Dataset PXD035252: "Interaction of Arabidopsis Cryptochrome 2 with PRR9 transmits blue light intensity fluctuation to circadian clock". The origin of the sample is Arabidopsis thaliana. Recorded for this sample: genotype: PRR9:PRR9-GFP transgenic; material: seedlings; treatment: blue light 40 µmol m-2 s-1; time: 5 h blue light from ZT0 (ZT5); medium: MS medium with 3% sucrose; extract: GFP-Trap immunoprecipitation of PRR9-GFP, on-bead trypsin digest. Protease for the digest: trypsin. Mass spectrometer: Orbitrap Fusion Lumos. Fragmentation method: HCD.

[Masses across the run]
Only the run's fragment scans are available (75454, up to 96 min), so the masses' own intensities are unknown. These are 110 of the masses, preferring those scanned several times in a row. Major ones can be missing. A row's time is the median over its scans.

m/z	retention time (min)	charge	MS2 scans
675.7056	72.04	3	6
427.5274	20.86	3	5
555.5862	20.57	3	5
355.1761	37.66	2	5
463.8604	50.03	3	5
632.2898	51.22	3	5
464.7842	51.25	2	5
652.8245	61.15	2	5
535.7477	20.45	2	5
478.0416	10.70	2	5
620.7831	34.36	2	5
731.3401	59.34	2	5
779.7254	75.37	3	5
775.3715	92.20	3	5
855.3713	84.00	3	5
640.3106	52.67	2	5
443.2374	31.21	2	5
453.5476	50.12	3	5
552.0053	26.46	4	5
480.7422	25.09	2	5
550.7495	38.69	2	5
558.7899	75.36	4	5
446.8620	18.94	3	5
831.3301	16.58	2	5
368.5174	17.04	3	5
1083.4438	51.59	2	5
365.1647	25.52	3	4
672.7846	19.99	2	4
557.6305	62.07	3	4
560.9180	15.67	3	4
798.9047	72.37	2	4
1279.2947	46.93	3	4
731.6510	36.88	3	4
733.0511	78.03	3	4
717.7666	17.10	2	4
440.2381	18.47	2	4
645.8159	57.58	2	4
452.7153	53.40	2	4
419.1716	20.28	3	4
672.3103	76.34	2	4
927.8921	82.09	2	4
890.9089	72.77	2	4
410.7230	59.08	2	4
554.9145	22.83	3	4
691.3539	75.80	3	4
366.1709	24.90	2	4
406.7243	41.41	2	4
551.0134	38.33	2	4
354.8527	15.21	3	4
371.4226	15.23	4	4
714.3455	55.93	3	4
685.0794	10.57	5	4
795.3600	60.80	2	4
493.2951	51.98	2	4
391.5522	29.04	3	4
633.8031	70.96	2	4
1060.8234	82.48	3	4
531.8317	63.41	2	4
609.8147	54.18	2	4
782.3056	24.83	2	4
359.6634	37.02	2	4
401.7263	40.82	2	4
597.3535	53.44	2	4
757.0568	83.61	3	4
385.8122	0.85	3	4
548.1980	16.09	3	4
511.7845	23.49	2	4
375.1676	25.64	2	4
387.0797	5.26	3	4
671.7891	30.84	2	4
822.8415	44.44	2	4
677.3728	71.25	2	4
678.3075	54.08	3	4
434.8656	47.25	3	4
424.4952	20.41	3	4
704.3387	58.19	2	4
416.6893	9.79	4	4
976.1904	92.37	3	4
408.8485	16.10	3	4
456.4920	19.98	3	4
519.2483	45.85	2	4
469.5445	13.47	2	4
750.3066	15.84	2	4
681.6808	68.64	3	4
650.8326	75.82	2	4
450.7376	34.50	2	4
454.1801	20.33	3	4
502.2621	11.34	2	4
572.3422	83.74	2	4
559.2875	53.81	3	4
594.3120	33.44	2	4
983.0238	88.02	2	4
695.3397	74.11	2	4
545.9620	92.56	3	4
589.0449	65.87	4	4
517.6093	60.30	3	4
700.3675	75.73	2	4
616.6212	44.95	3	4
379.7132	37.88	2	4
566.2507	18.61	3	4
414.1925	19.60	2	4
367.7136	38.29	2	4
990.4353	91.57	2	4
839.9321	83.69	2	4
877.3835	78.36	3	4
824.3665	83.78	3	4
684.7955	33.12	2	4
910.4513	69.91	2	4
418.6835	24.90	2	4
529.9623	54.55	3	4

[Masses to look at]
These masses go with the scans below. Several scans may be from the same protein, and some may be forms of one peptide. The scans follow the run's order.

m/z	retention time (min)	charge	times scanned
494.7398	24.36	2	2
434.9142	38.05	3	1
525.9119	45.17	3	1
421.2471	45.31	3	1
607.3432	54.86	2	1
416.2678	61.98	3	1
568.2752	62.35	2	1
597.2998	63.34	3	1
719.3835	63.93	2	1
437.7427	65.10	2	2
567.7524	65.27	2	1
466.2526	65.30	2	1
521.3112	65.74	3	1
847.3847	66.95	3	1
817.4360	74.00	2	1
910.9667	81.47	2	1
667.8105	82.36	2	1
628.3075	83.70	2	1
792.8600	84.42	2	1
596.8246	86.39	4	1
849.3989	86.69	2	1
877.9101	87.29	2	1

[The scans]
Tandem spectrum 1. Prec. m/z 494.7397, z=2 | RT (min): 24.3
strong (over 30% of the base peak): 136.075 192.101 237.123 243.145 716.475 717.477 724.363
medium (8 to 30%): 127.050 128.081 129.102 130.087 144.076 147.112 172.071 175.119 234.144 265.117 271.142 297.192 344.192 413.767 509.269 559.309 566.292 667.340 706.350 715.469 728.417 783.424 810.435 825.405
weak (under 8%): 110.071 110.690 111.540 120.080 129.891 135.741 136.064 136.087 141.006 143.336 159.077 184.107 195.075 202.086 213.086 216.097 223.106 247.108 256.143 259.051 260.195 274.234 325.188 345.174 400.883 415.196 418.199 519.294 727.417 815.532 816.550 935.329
Candidates, best first:
- YTGTGFQSK (confidence 99%)
Fragment assignments:
mz,ion
147.11,y1
234.14,y2
509.27,y4
566.29,y5
667.34,y6
724.36,y7
825.41,y8
265.12,b2
129.10,y1-H2O
130.09,y1-NH3
344.19,y3-H2O
345.17,y3-NH3
706.35,y7-H2O
247.11,b2-H2O
237.12,a2
216.10,internal GTG
120.08,imm F
136.08,imm Y

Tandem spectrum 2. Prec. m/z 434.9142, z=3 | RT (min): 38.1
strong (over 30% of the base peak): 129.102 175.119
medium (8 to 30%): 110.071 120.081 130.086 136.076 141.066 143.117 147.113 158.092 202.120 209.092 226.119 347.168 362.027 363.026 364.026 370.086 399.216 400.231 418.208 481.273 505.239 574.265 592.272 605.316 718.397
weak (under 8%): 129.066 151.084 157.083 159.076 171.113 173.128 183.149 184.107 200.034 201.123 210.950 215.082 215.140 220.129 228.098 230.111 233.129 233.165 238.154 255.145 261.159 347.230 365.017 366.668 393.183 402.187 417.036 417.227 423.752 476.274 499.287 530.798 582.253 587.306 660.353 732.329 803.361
Candidates, best first:
- NKVDKIEESLK (confidence 90%)
Fragment assignments:
mz,ion
147.11,y1
347.23,y3
476.27,y4
605.32,y5
718.40,y6
423.75,y7^2
530.80,y9^2
129.10,y1-H2O
130.09,y1-NH3
587.31,y5-H2O
226.12,b2-NH3

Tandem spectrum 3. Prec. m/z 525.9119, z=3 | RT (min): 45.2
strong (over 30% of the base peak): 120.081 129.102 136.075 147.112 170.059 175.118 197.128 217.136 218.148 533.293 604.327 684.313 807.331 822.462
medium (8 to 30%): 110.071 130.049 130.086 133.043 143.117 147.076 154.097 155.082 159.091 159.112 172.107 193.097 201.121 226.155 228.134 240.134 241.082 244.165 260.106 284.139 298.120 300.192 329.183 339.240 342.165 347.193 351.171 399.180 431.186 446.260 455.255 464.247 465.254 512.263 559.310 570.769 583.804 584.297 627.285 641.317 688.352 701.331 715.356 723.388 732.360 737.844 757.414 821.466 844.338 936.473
Candidates, best first:
- (cam)-GFHIDGC(cam)QASVEAK (confidence 50%)
- GFH(cam)IDGC(cam)QASVEAK (confidence 25%)
The doubt is over which residue is modified.
Fragment assignments (first sequence):
mz,ion
147.11,y1
218.15,y2
347.19,y3
446.26,y4
533.29,y5
604.33,y6
399.18,b3
512.26,b4
627.29,b5
684.31,b6
844.34,b7
129.10,y1-H2O
130.09,y1-NH3
201.12,y2-NH3
329.18,y3-H2O
715.36,y7-NH3
110.07,imm H
120.08,imm F
133.04,imm C(cam)

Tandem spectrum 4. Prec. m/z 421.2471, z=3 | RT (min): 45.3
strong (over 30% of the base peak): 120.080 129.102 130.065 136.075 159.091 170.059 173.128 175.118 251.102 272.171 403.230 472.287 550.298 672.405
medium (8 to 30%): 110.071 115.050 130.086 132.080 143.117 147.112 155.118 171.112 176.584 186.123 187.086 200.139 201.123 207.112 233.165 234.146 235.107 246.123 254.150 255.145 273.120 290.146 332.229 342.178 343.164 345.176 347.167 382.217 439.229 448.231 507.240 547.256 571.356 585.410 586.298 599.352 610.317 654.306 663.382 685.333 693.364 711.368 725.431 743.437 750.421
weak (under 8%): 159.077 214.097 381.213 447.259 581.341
Candidates, best first:
- KKPSASIFLDR (confidence 99%)
Fragment assignments:
mz,ion
175.12,y1
290.15,y2
403.23,y3
550.30,y4
663.38,y5
750.42,y6
129.10,b2^2
599.35,b6
273.12,y2-NH3
581.34,b6-H2O
343.16,internal PSAS
120.08,imm F
Probable second peptide in the scan: VATVSLPR (2+, m/z 421.76): b2 171.11, y2 272.17, y4 472.29, y5 571.36, y6 672.41, y7 743.44

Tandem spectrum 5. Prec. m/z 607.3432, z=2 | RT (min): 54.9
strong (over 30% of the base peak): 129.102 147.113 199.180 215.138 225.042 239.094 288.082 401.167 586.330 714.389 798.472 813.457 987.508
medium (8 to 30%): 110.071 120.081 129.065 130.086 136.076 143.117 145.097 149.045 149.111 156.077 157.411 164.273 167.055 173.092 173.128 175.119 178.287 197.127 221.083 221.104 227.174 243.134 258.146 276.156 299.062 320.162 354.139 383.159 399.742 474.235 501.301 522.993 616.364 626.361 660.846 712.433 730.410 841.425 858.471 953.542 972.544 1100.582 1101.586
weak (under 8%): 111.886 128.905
Candidates, best first:
- ILEQNLNIEK (confidence 99%)
Fragment assignments:
mz,ion
147.11,y1
276.16,y2
616.36,y5
730.41,y6
858.47,y7
987.51,y8
1100.58,y9
227.17,b2
129.10,y1-H2O
130.09,y1-NH3
258.15,y2-H2O
841.43,y7-NH3
199.18,a2
1101.59,y9+i

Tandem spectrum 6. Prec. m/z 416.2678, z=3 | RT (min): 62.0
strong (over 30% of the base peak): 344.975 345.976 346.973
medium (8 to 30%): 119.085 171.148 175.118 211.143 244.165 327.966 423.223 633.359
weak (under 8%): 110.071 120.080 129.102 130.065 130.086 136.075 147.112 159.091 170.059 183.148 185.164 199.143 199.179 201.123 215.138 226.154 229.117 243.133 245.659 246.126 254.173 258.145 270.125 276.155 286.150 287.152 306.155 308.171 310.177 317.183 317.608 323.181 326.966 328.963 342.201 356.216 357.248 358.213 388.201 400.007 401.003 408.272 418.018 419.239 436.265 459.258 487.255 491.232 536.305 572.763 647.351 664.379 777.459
Candidates, best first:
- KGHLVEIILPK (confidence 90%)
Fragment assignments:
mz,ion
147.11,y1
244.17,y2
357.25,y3
323.18,b3
436.27,b4
664.38,b6
777.46,b7
129.10,y1-H2O
130.09,y1-NH3
226.15,y2-H2O
306.16,b3-NH3
419.24,b4-NH3
647.35,b6-NH3
408.27,a4
110.07,imm H

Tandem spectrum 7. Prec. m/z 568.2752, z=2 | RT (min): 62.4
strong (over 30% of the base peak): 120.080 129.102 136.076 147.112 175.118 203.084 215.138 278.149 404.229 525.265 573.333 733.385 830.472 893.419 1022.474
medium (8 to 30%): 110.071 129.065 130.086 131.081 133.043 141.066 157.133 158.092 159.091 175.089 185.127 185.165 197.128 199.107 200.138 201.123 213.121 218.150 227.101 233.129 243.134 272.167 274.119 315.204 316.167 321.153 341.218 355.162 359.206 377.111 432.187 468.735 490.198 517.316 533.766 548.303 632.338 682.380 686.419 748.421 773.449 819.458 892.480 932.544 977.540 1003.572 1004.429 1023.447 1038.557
Candidates, best first:
- IEC(cam)TDLWAK (confidence 99%)
Fragment assignments:
mz,ion
147.11,y1
218.15,y2
404.23,y3
517.32,y4
632.34,y5
733.39,y6
893.42,y7
1022.47,y8
243.13,b2
129.10,y1-H2O
130.09,y1-NH3
200.14,y2-H2O
201.12,y2-NH3
215.14,a2
377.11,internal C(cam)TD
490.20,internal C(cam)TDL
133.04,imm C(cam)
159.09,imm W

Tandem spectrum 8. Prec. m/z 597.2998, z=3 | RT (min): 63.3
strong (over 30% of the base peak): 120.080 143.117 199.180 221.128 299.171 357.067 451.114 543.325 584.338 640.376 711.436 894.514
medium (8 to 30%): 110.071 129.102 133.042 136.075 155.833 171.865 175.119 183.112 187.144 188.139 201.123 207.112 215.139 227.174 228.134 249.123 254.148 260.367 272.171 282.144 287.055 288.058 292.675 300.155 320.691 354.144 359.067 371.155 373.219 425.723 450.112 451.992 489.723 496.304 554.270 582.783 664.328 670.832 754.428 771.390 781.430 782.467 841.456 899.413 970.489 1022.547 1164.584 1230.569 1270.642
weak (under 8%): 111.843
Candidates, best first:
- TFTIYGHESNPGLTPR (confidence 99%)
Fragment assignments:
mz,ion
175.12,y1
272.17,y2
373.22,y3
543.33,y5
640.38,y6
320.69,y6^2
754.43,y7
841.46,y8
970.49,y9
554.27,y10^2
1164.58,y11
582.78,y11^2
664.33,y12^2
771.39,y14^2
249.12,b2
221.13,a2
110.07,imm H
120.08,imm F
136.08,imm Y

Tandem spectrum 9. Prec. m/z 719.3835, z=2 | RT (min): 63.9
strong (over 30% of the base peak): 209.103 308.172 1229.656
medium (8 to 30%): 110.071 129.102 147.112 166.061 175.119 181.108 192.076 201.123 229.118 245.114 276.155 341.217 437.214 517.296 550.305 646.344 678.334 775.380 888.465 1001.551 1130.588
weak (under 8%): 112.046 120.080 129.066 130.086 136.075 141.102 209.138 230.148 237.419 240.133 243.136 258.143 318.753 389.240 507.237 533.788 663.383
Candidates, best first:
- AHVELLEEQLEK (confidence 99%)
Fragment assignments:
mz,ion
147.11,y1
276.16,y2
389.24,y3
517.30,y4
646.34,y5
775.38,y6
888.47,y7
1001.55,y8
1130.59,y9
1229.66,y10
209.10,b2
308.17,b3
437.21,b4
663.38,b6
129.10,y1-H2O
130.09,y1-NH3
258.14,y2-H2O
181.11,a2
201.12,internal VE-CO
229.12,internal VE
110.07,imm H

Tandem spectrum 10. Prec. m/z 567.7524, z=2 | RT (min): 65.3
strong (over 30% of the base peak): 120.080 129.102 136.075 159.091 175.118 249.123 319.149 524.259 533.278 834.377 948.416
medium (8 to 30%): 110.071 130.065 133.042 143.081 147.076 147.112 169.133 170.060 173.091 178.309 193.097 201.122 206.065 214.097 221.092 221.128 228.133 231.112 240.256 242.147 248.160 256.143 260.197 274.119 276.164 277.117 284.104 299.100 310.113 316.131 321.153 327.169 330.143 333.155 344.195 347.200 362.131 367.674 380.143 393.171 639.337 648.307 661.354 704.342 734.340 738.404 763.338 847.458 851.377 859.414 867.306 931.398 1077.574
Candidates, best first:
- WNADDWATR (confidence 99%)
Fragment assignments:
mz,ion
175.12,y1
276.16,y2
347.20,y3
533.28,y4
648.31,y5
763.34,y6
834.38,y7
948.42,y8
931.40,y8-NH3
284.10,b2-NH3
159.09,imm W

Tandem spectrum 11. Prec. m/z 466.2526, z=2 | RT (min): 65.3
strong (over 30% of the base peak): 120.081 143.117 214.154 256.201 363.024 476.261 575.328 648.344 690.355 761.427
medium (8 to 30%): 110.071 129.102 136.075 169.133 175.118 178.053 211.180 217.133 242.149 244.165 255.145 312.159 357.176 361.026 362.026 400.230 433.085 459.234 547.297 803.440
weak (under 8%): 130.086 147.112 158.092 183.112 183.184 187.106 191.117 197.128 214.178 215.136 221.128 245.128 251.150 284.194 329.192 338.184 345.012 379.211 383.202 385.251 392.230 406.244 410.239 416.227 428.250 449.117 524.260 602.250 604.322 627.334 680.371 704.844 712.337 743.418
Candidates, best first:
- (cam)-AIDVPFGR (confidence 85%)
Fragment assignments:
mz,ion
175.12,y1
379.21,y3
476.26,y4
575.33,y5
690.36,y6
803.44,y7
242.15,b2
357.18,b3
158.09,y1-NH3
459.23,y4-NH3
214.15,a2
120.08,imm F

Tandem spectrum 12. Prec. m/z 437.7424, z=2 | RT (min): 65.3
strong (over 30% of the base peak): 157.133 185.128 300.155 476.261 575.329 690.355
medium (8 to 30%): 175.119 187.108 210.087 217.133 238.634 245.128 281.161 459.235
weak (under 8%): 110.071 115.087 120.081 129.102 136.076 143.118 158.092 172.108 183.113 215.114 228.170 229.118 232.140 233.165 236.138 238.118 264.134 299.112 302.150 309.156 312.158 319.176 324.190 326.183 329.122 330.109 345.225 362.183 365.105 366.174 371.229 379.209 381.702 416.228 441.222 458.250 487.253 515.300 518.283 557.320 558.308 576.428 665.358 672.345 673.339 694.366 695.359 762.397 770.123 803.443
Compared with scan 11, this peptide measures about 57.02 Da lighter. Shared peaks include scan 11's y1, y3, y4, y5, y6 and y7. Shifted by that mass: scan 11's b2 to 185.13, b3 to 300.16.
Candidates, best first:
- AIDVPFGR (confidence 99%)
Fragment assignments:
mz,ion
175.12,y1
232.14,y2
379.21,y3
476.26,y4
238.63,y4^2
575.33,y5
690.36,y6
803.44,y7
185.13,b2
300.16,b3
158.09,y1-NH3
215.11,y2-NH3
362.18,y3-NH3
458.25,y4-H2O
459.24,y4-NH3
558.31,y5-NH3
672.35,y6-H2O
157.13,a2
217.13,internal PF-CO
229.12,internal ID
245.13,internal PF
302.15,internal PFG
120.08,imm F

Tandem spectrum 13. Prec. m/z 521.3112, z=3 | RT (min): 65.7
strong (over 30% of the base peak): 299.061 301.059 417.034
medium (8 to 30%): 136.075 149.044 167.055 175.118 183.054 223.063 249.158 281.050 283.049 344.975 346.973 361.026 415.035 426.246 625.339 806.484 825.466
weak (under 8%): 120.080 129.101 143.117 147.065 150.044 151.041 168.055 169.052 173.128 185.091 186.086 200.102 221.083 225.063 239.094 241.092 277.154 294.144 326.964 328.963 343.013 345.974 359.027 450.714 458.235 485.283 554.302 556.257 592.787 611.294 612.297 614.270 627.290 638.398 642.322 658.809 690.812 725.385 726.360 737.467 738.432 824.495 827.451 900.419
Candidates, best first:
- IRIPTGVSIAQPGPR (confidence 90%)
Fragment assignments:
mz,ion
175.12,y1
426.25,y4
554.30,y5
625.34,y6
738.43,y7
825.47,y8
638.40,b6
737.47,b7
824.50,b8
806.48,b8-H2O

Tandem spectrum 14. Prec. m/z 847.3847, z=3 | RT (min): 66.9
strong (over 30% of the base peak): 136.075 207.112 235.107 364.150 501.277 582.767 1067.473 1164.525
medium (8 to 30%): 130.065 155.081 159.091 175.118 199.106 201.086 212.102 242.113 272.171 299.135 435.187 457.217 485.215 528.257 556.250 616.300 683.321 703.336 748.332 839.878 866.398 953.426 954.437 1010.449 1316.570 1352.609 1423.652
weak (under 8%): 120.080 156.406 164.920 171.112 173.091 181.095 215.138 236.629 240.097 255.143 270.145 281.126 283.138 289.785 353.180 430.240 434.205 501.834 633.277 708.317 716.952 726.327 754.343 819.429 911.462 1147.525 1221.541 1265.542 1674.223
Candidates, best first:
- AYEAPTPGSGWASTPGGSYSDAGTPR (confidence 99%)
Fragment assignments:
mz,ion
175.12,y1
272.17,y2
430.24,y4
501.28,y5
616.30,y6
703.34,y7
866.40,y8
953.43,y9
1010.45,y10
1067.47,y11
1164.53,y12
582.77,y12^2
1352.61,y14
1423.65,y15
954.44,y20^2
235.11,b2
364.15,b3
435.19,b4
255.14,y2-NH3
207.11,a2
155.08,internal PG
171.11,internal PT-CO
173.09,internal EA-CO
181.10,internal PT-H2O
199.11,internal PT
201.09,internal EA
212.10,internal PGG
242.11,internal PGS
270.15,internal APT
299.14,internal PGSG
353.18,internal PTPG
485.22,internal PGSGW
556.25,internal PGSGWA
136.08,imm Y
159.09,imm W

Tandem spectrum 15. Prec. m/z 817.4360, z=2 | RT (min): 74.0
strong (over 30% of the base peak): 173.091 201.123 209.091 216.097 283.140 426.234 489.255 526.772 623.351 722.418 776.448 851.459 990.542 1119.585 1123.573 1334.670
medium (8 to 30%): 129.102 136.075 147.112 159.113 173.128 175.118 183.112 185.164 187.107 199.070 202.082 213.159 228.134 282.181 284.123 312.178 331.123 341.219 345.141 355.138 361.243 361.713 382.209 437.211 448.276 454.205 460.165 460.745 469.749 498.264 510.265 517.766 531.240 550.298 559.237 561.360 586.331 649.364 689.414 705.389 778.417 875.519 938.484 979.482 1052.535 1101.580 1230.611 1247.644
Candidates, best first:
- LSVSQEDVSQLSTLK (confidence 99%)
Fragment assignments:
mz,ion
147.11,y1
361.24,y3
448.28,y4
561.36,y5
689.41,y6
776.45,y7
875.52,y8
990.54,y9
1119.59,y10
1247.64,y11
1334.67,y12
201.12,b2
129.10,y1-H2O
1101.58,y10-H2O
1230.61,y11-NH3
183.11,b2-H2O
282.18,b3-H2O
173.13,a2
345.14,internal SQE
460.17,internal SQED

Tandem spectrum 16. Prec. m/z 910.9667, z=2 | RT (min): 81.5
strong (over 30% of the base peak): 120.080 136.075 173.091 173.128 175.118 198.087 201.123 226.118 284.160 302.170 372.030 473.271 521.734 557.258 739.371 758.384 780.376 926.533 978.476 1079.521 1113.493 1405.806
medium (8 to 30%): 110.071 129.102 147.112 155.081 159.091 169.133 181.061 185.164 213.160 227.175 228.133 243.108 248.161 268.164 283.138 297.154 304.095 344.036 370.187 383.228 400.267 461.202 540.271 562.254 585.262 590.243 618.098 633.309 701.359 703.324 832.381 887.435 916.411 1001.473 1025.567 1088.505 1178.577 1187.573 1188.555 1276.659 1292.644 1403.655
Candidates, best first:
- SITVQNVTPTFDELEK (confidence 99%)
Fragment assignments:
mz,ion
147.11,y1
633.31,y5
780.38,y6
978.48,y8
1079.52,y9
540.27,y9^2
1178.58,y10
1292.64,y11
201.12,b2
302.17,b3
129.10,y1-H2O
1403.66,y12-NH3
284.16,b3-H2O
383.23,b4-H2O
173.13,a2
461.20,internal PTFD
590.24,internal PTFDE
703.32,internal PTFDEL
120.08,imm F

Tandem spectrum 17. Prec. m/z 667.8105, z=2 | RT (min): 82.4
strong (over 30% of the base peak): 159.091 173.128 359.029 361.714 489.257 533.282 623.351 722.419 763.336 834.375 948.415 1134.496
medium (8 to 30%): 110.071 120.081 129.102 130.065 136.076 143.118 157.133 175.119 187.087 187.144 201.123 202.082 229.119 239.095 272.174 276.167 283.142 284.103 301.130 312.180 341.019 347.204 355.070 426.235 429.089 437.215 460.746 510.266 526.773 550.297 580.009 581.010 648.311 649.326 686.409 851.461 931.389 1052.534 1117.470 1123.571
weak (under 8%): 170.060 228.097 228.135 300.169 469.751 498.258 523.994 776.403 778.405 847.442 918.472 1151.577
Against scan 10, the neutral mass is about 200.12 Da heavier. Recurring here: scan 10's y1, y2, y3, y4, y5, y6, y7 and y8.
Candidates, best first:
- SLWNADDWATR (confidence 95%)
- SIWNADDWATR (confidence 5%)
The I/L forms fit the peaks equally well.
Fragment assignments (first sequence):
mz,ion
175.12,y1
276.17,y2
347.20,y3
533.28,y4
648.31,y5
763.34,y6
834.38,y7
948.42,y8
1134.50,y9
201.12,b2
931.39,y8-NH3
1117.47,y9-NH3
173.13,a2
159.09,imm W

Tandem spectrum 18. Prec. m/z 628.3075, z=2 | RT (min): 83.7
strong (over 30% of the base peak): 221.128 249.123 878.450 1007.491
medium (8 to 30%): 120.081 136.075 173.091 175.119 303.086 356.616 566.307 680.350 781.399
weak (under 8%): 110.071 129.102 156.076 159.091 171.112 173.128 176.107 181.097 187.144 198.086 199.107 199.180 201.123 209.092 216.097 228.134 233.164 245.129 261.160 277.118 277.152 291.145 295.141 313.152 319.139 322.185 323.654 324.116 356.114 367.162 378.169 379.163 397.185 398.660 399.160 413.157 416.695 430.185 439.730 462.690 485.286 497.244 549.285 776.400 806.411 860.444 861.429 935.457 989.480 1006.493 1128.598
Candidates, best first:
- TFEPTNPFFR (confidence 99%)
Fragment assignments:
mz,ion
175.12,y1
322.19,y2
566.31,y4
680.35,y5
781.40,y6
878.45,y7
439.73,y7^2
1007.49,y8
249.12,b2
378.17,b3
549.29,y4-NH3
860.44,y7-H2O
861.43,y7-NH3
989.48,y8-H2O
221.13,a2
171.11,internal PT-CO
181.10,internal PT-H2O
198.09,internal TN-H2O
199.11,internal PT
216.10,internal TN
245.13,internal PF
277.12,internal FE
295.14,internal FF
313.15,internal PTN
120.08,imm F

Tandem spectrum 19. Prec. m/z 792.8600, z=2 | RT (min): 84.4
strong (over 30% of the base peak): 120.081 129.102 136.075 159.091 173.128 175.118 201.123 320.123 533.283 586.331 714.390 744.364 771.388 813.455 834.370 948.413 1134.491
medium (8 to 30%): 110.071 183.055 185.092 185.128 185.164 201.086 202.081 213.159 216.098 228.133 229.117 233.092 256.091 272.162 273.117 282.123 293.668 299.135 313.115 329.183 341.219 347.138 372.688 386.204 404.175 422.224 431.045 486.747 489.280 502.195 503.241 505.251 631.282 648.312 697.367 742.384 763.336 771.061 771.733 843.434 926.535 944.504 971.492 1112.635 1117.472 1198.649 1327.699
Relative to scan 17, this peptide measures about 250.10 Da heavier. Recurring here: that scan's y1, y4, y5, y6, y7, y8 and y9.
Candidates, best first:
- YSSLWNADDWATR (confidence 99%)
Fragment assignments:
mz,ion
175.12,y1
533.28,y4
648.31,y5
763.34,y6
834.37,y7
948.41,y8
1134.49,y9
631.28,y5-NH3
1117.47,y9-NH3
233.09,b2-H2O
320.12,b3-H2O
136.08,imm Y
159.09,imm W

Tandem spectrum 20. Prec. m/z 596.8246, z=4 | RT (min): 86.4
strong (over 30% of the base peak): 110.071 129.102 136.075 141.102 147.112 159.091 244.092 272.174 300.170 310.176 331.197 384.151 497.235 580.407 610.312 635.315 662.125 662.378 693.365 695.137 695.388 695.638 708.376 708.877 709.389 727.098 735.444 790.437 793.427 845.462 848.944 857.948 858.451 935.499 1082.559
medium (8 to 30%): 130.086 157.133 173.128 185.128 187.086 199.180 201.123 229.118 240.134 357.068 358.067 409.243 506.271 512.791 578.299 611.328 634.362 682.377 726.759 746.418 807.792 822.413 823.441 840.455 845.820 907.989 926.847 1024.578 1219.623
Candidates, best first:
- IWIGTVEGLPVHFIEPQHPSK (confidence 99%)
Fragment assignments:
mz,ion
147.11,y1
331.20,y3
693.37,y6
822.41,y7
935.50,y8
1082.56,y9
1219.62,y10
610.31,y10^2
708.38,y12^2
793.43,y14^2
857.95,y15^2
300.17,b2
129.10,y1-H2O
130.09,y1-NH3
578.30,y5-H2O
848.94,y15-H2O^2
272.17,a2
110.07,imm H
159.09,imm W
708.88,y12^2+i
858.45,y15^2+i

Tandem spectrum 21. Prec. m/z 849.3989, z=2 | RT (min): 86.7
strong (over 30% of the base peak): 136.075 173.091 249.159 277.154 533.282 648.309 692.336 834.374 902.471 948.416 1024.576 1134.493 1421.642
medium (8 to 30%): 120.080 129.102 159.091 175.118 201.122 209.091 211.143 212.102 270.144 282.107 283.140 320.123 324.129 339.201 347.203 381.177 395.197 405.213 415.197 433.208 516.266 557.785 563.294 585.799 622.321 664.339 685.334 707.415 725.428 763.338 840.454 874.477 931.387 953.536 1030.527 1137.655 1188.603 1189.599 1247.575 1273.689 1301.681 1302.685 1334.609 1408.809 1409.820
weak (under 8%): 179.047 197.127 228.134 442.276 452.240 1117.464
Relative to scan 19, the neutral mass is about 113.08 Da heavier. The peaks in common include scan 19's y1, y4, y5, y6, y7, y8 and y9.
Candidates, best first:
- LYSSLWNADDWATR (confidence 65%)
- IYSSLWNADDWATR (confidence 30%)
The I/L forms fit the peaks equally well.
Fragment assignments (first sequence):
mz,ion
175.12,y1
347.20,y3
533.28,y4
648.31,y5
763.34,y6
834.37,y7
948.42,y8
1134.49,y9
1247.58,y10
1334.61,y11
1421.64,y12
277.15,b2
931.39,y8-NH3
1117.46,y9-NH3
433.21,b4-H2O
249.16,a2
173.09,internal AT
201.12,internal SL
136.08,imm Y
159.09,imm W

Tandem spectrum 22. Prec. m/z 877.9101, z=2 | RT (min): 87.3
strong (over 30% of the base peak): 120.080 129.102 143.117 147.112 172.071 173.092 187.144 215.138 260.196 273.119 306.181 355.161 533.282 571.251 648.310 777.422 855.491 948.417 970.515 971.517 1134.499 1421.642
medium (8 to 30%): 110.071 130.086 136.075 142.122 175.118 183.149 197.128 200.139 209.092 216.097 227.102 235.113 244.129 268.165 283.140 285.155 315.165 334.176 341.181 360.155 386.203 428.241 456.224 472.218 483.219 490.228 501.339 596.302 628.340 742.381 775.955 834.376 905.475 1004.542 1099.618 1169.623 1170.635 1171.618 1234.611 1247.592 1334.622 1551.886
Relative to scan 19, this peptide measures about 170.10 Da heavier. The peaks in common include that scan's y1, y4, y5, y7, y8 and y9.
Candidates, best first:
- (cam)-LYSSLWNADDWATR (confidence 55%)
- (cam)-IYSSLWNADDWATR (confidence 15%)
The I/L forms fit the peaks equally well.
Fragment assignments (first sequence):
mz,ion
175.12,y1
533.28,y4
648.31,y5
834.38,y7
948.42,y8
1134.50,y9
1247.59,y10
1334.62,y11
1421.64,y12
334.18,b2
490.23,b4-H2O
143.12,a1
306.18,a2
136.08,imm Y

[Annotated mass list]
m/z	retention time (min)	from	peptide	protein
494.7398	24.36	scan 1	YTGTGFQSK	XTH4 (or a close relative)
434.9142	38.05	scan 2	NKVDKIEESLK	SS4
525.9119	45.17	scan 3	(cam)-GFHIDGC(cam)QASVEAK (only a guess)	XTH4, if the peptide is right
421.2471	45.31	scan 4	KKPSASIFLDR	At4g08350
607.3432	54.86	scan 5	ILEQNLNIEK	KIN14E
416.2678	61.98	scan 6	KGHLVEIILPK	SS4
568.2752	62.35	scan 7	IEC(cam)TDLWAK	SS4
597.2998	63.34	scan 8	TFTIYGHESNPGLTPR	KIN14E
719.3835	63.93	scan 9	AHVELLEEQLEK	SS4
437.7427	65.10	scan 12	AIDVPFGR	XTH4
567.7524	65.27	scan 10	WNADDWATR	XTH4 (or a close relative)
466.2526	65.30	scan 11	(cam)-AIDVPFGR	XTH4
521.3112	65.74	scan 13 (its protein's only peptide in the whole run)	IRIPTGVSIAQPGPR	hypothetical protein (A0A178W0N5) (rests on one peptide)
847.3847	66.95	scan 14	AYEAPTPGSGWASTPGGSYSDAGTPR	At4g08350
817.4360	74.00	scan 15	LSVSQEDVSQLSTLK	SS4
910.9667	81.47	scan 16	SITVQNVTPTFDELEK	At4g08350
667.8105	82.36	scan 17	SLWNADDWATR	XTH4 (or a close relative)
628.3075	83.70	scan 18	TFEPTNPFFR	VRN1
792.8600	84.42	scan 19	YSSLWNADDWATR	XTH4 (or a close relative)
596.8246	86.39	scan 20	IWIGTVEGLPVHFIEPQHPSK	SS4
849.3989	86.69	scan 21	LYSSLWNADDWATR (I or L uncertain)	XTH4 (or a close relative)
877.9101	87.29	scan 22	(cam)-LYSSLWNADDWATR (uncertain)	XTH4 (or a close relative), if the peptide is right

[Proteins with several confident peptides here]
- Scans 1, 10, 11, 12, 17, 19 and 21: 6 peptides of Xyloglucan endotransglucosylase/hydrolase protein 4 (XTH4, Q39099). These scans cover residues 30-37, 64-72 and 193-206 of its 296 residues. 5 of the peptides could also come from a close relative. Scans 3 and 22 may belong here too.
- Scans 2, 6, 7, 9, 15 and 20: 6 peptides of Probable starch synthase 4, chloroplastic/amyloplastic (SS4, Q0WVX5). These scans cover residues 249-260, 334-357, 387-397, 574-584 and 616-636 of its 1040 residues.
- Scans 4, 14 and 16: 3 peptides of Putative transcription elongation factor SPT5 homolog 1 (At4g08350, Q9STN3). These scans cover residues 83-93, 384-399 and 851-876 of its 1041 residues.
- Scans 5 and 8: 2 peptides of Kinesin-like protein KIN-14E (KIN14E, Q9FHN8). These scans cover residues 762-771 and 976-991 of its 1260 residues.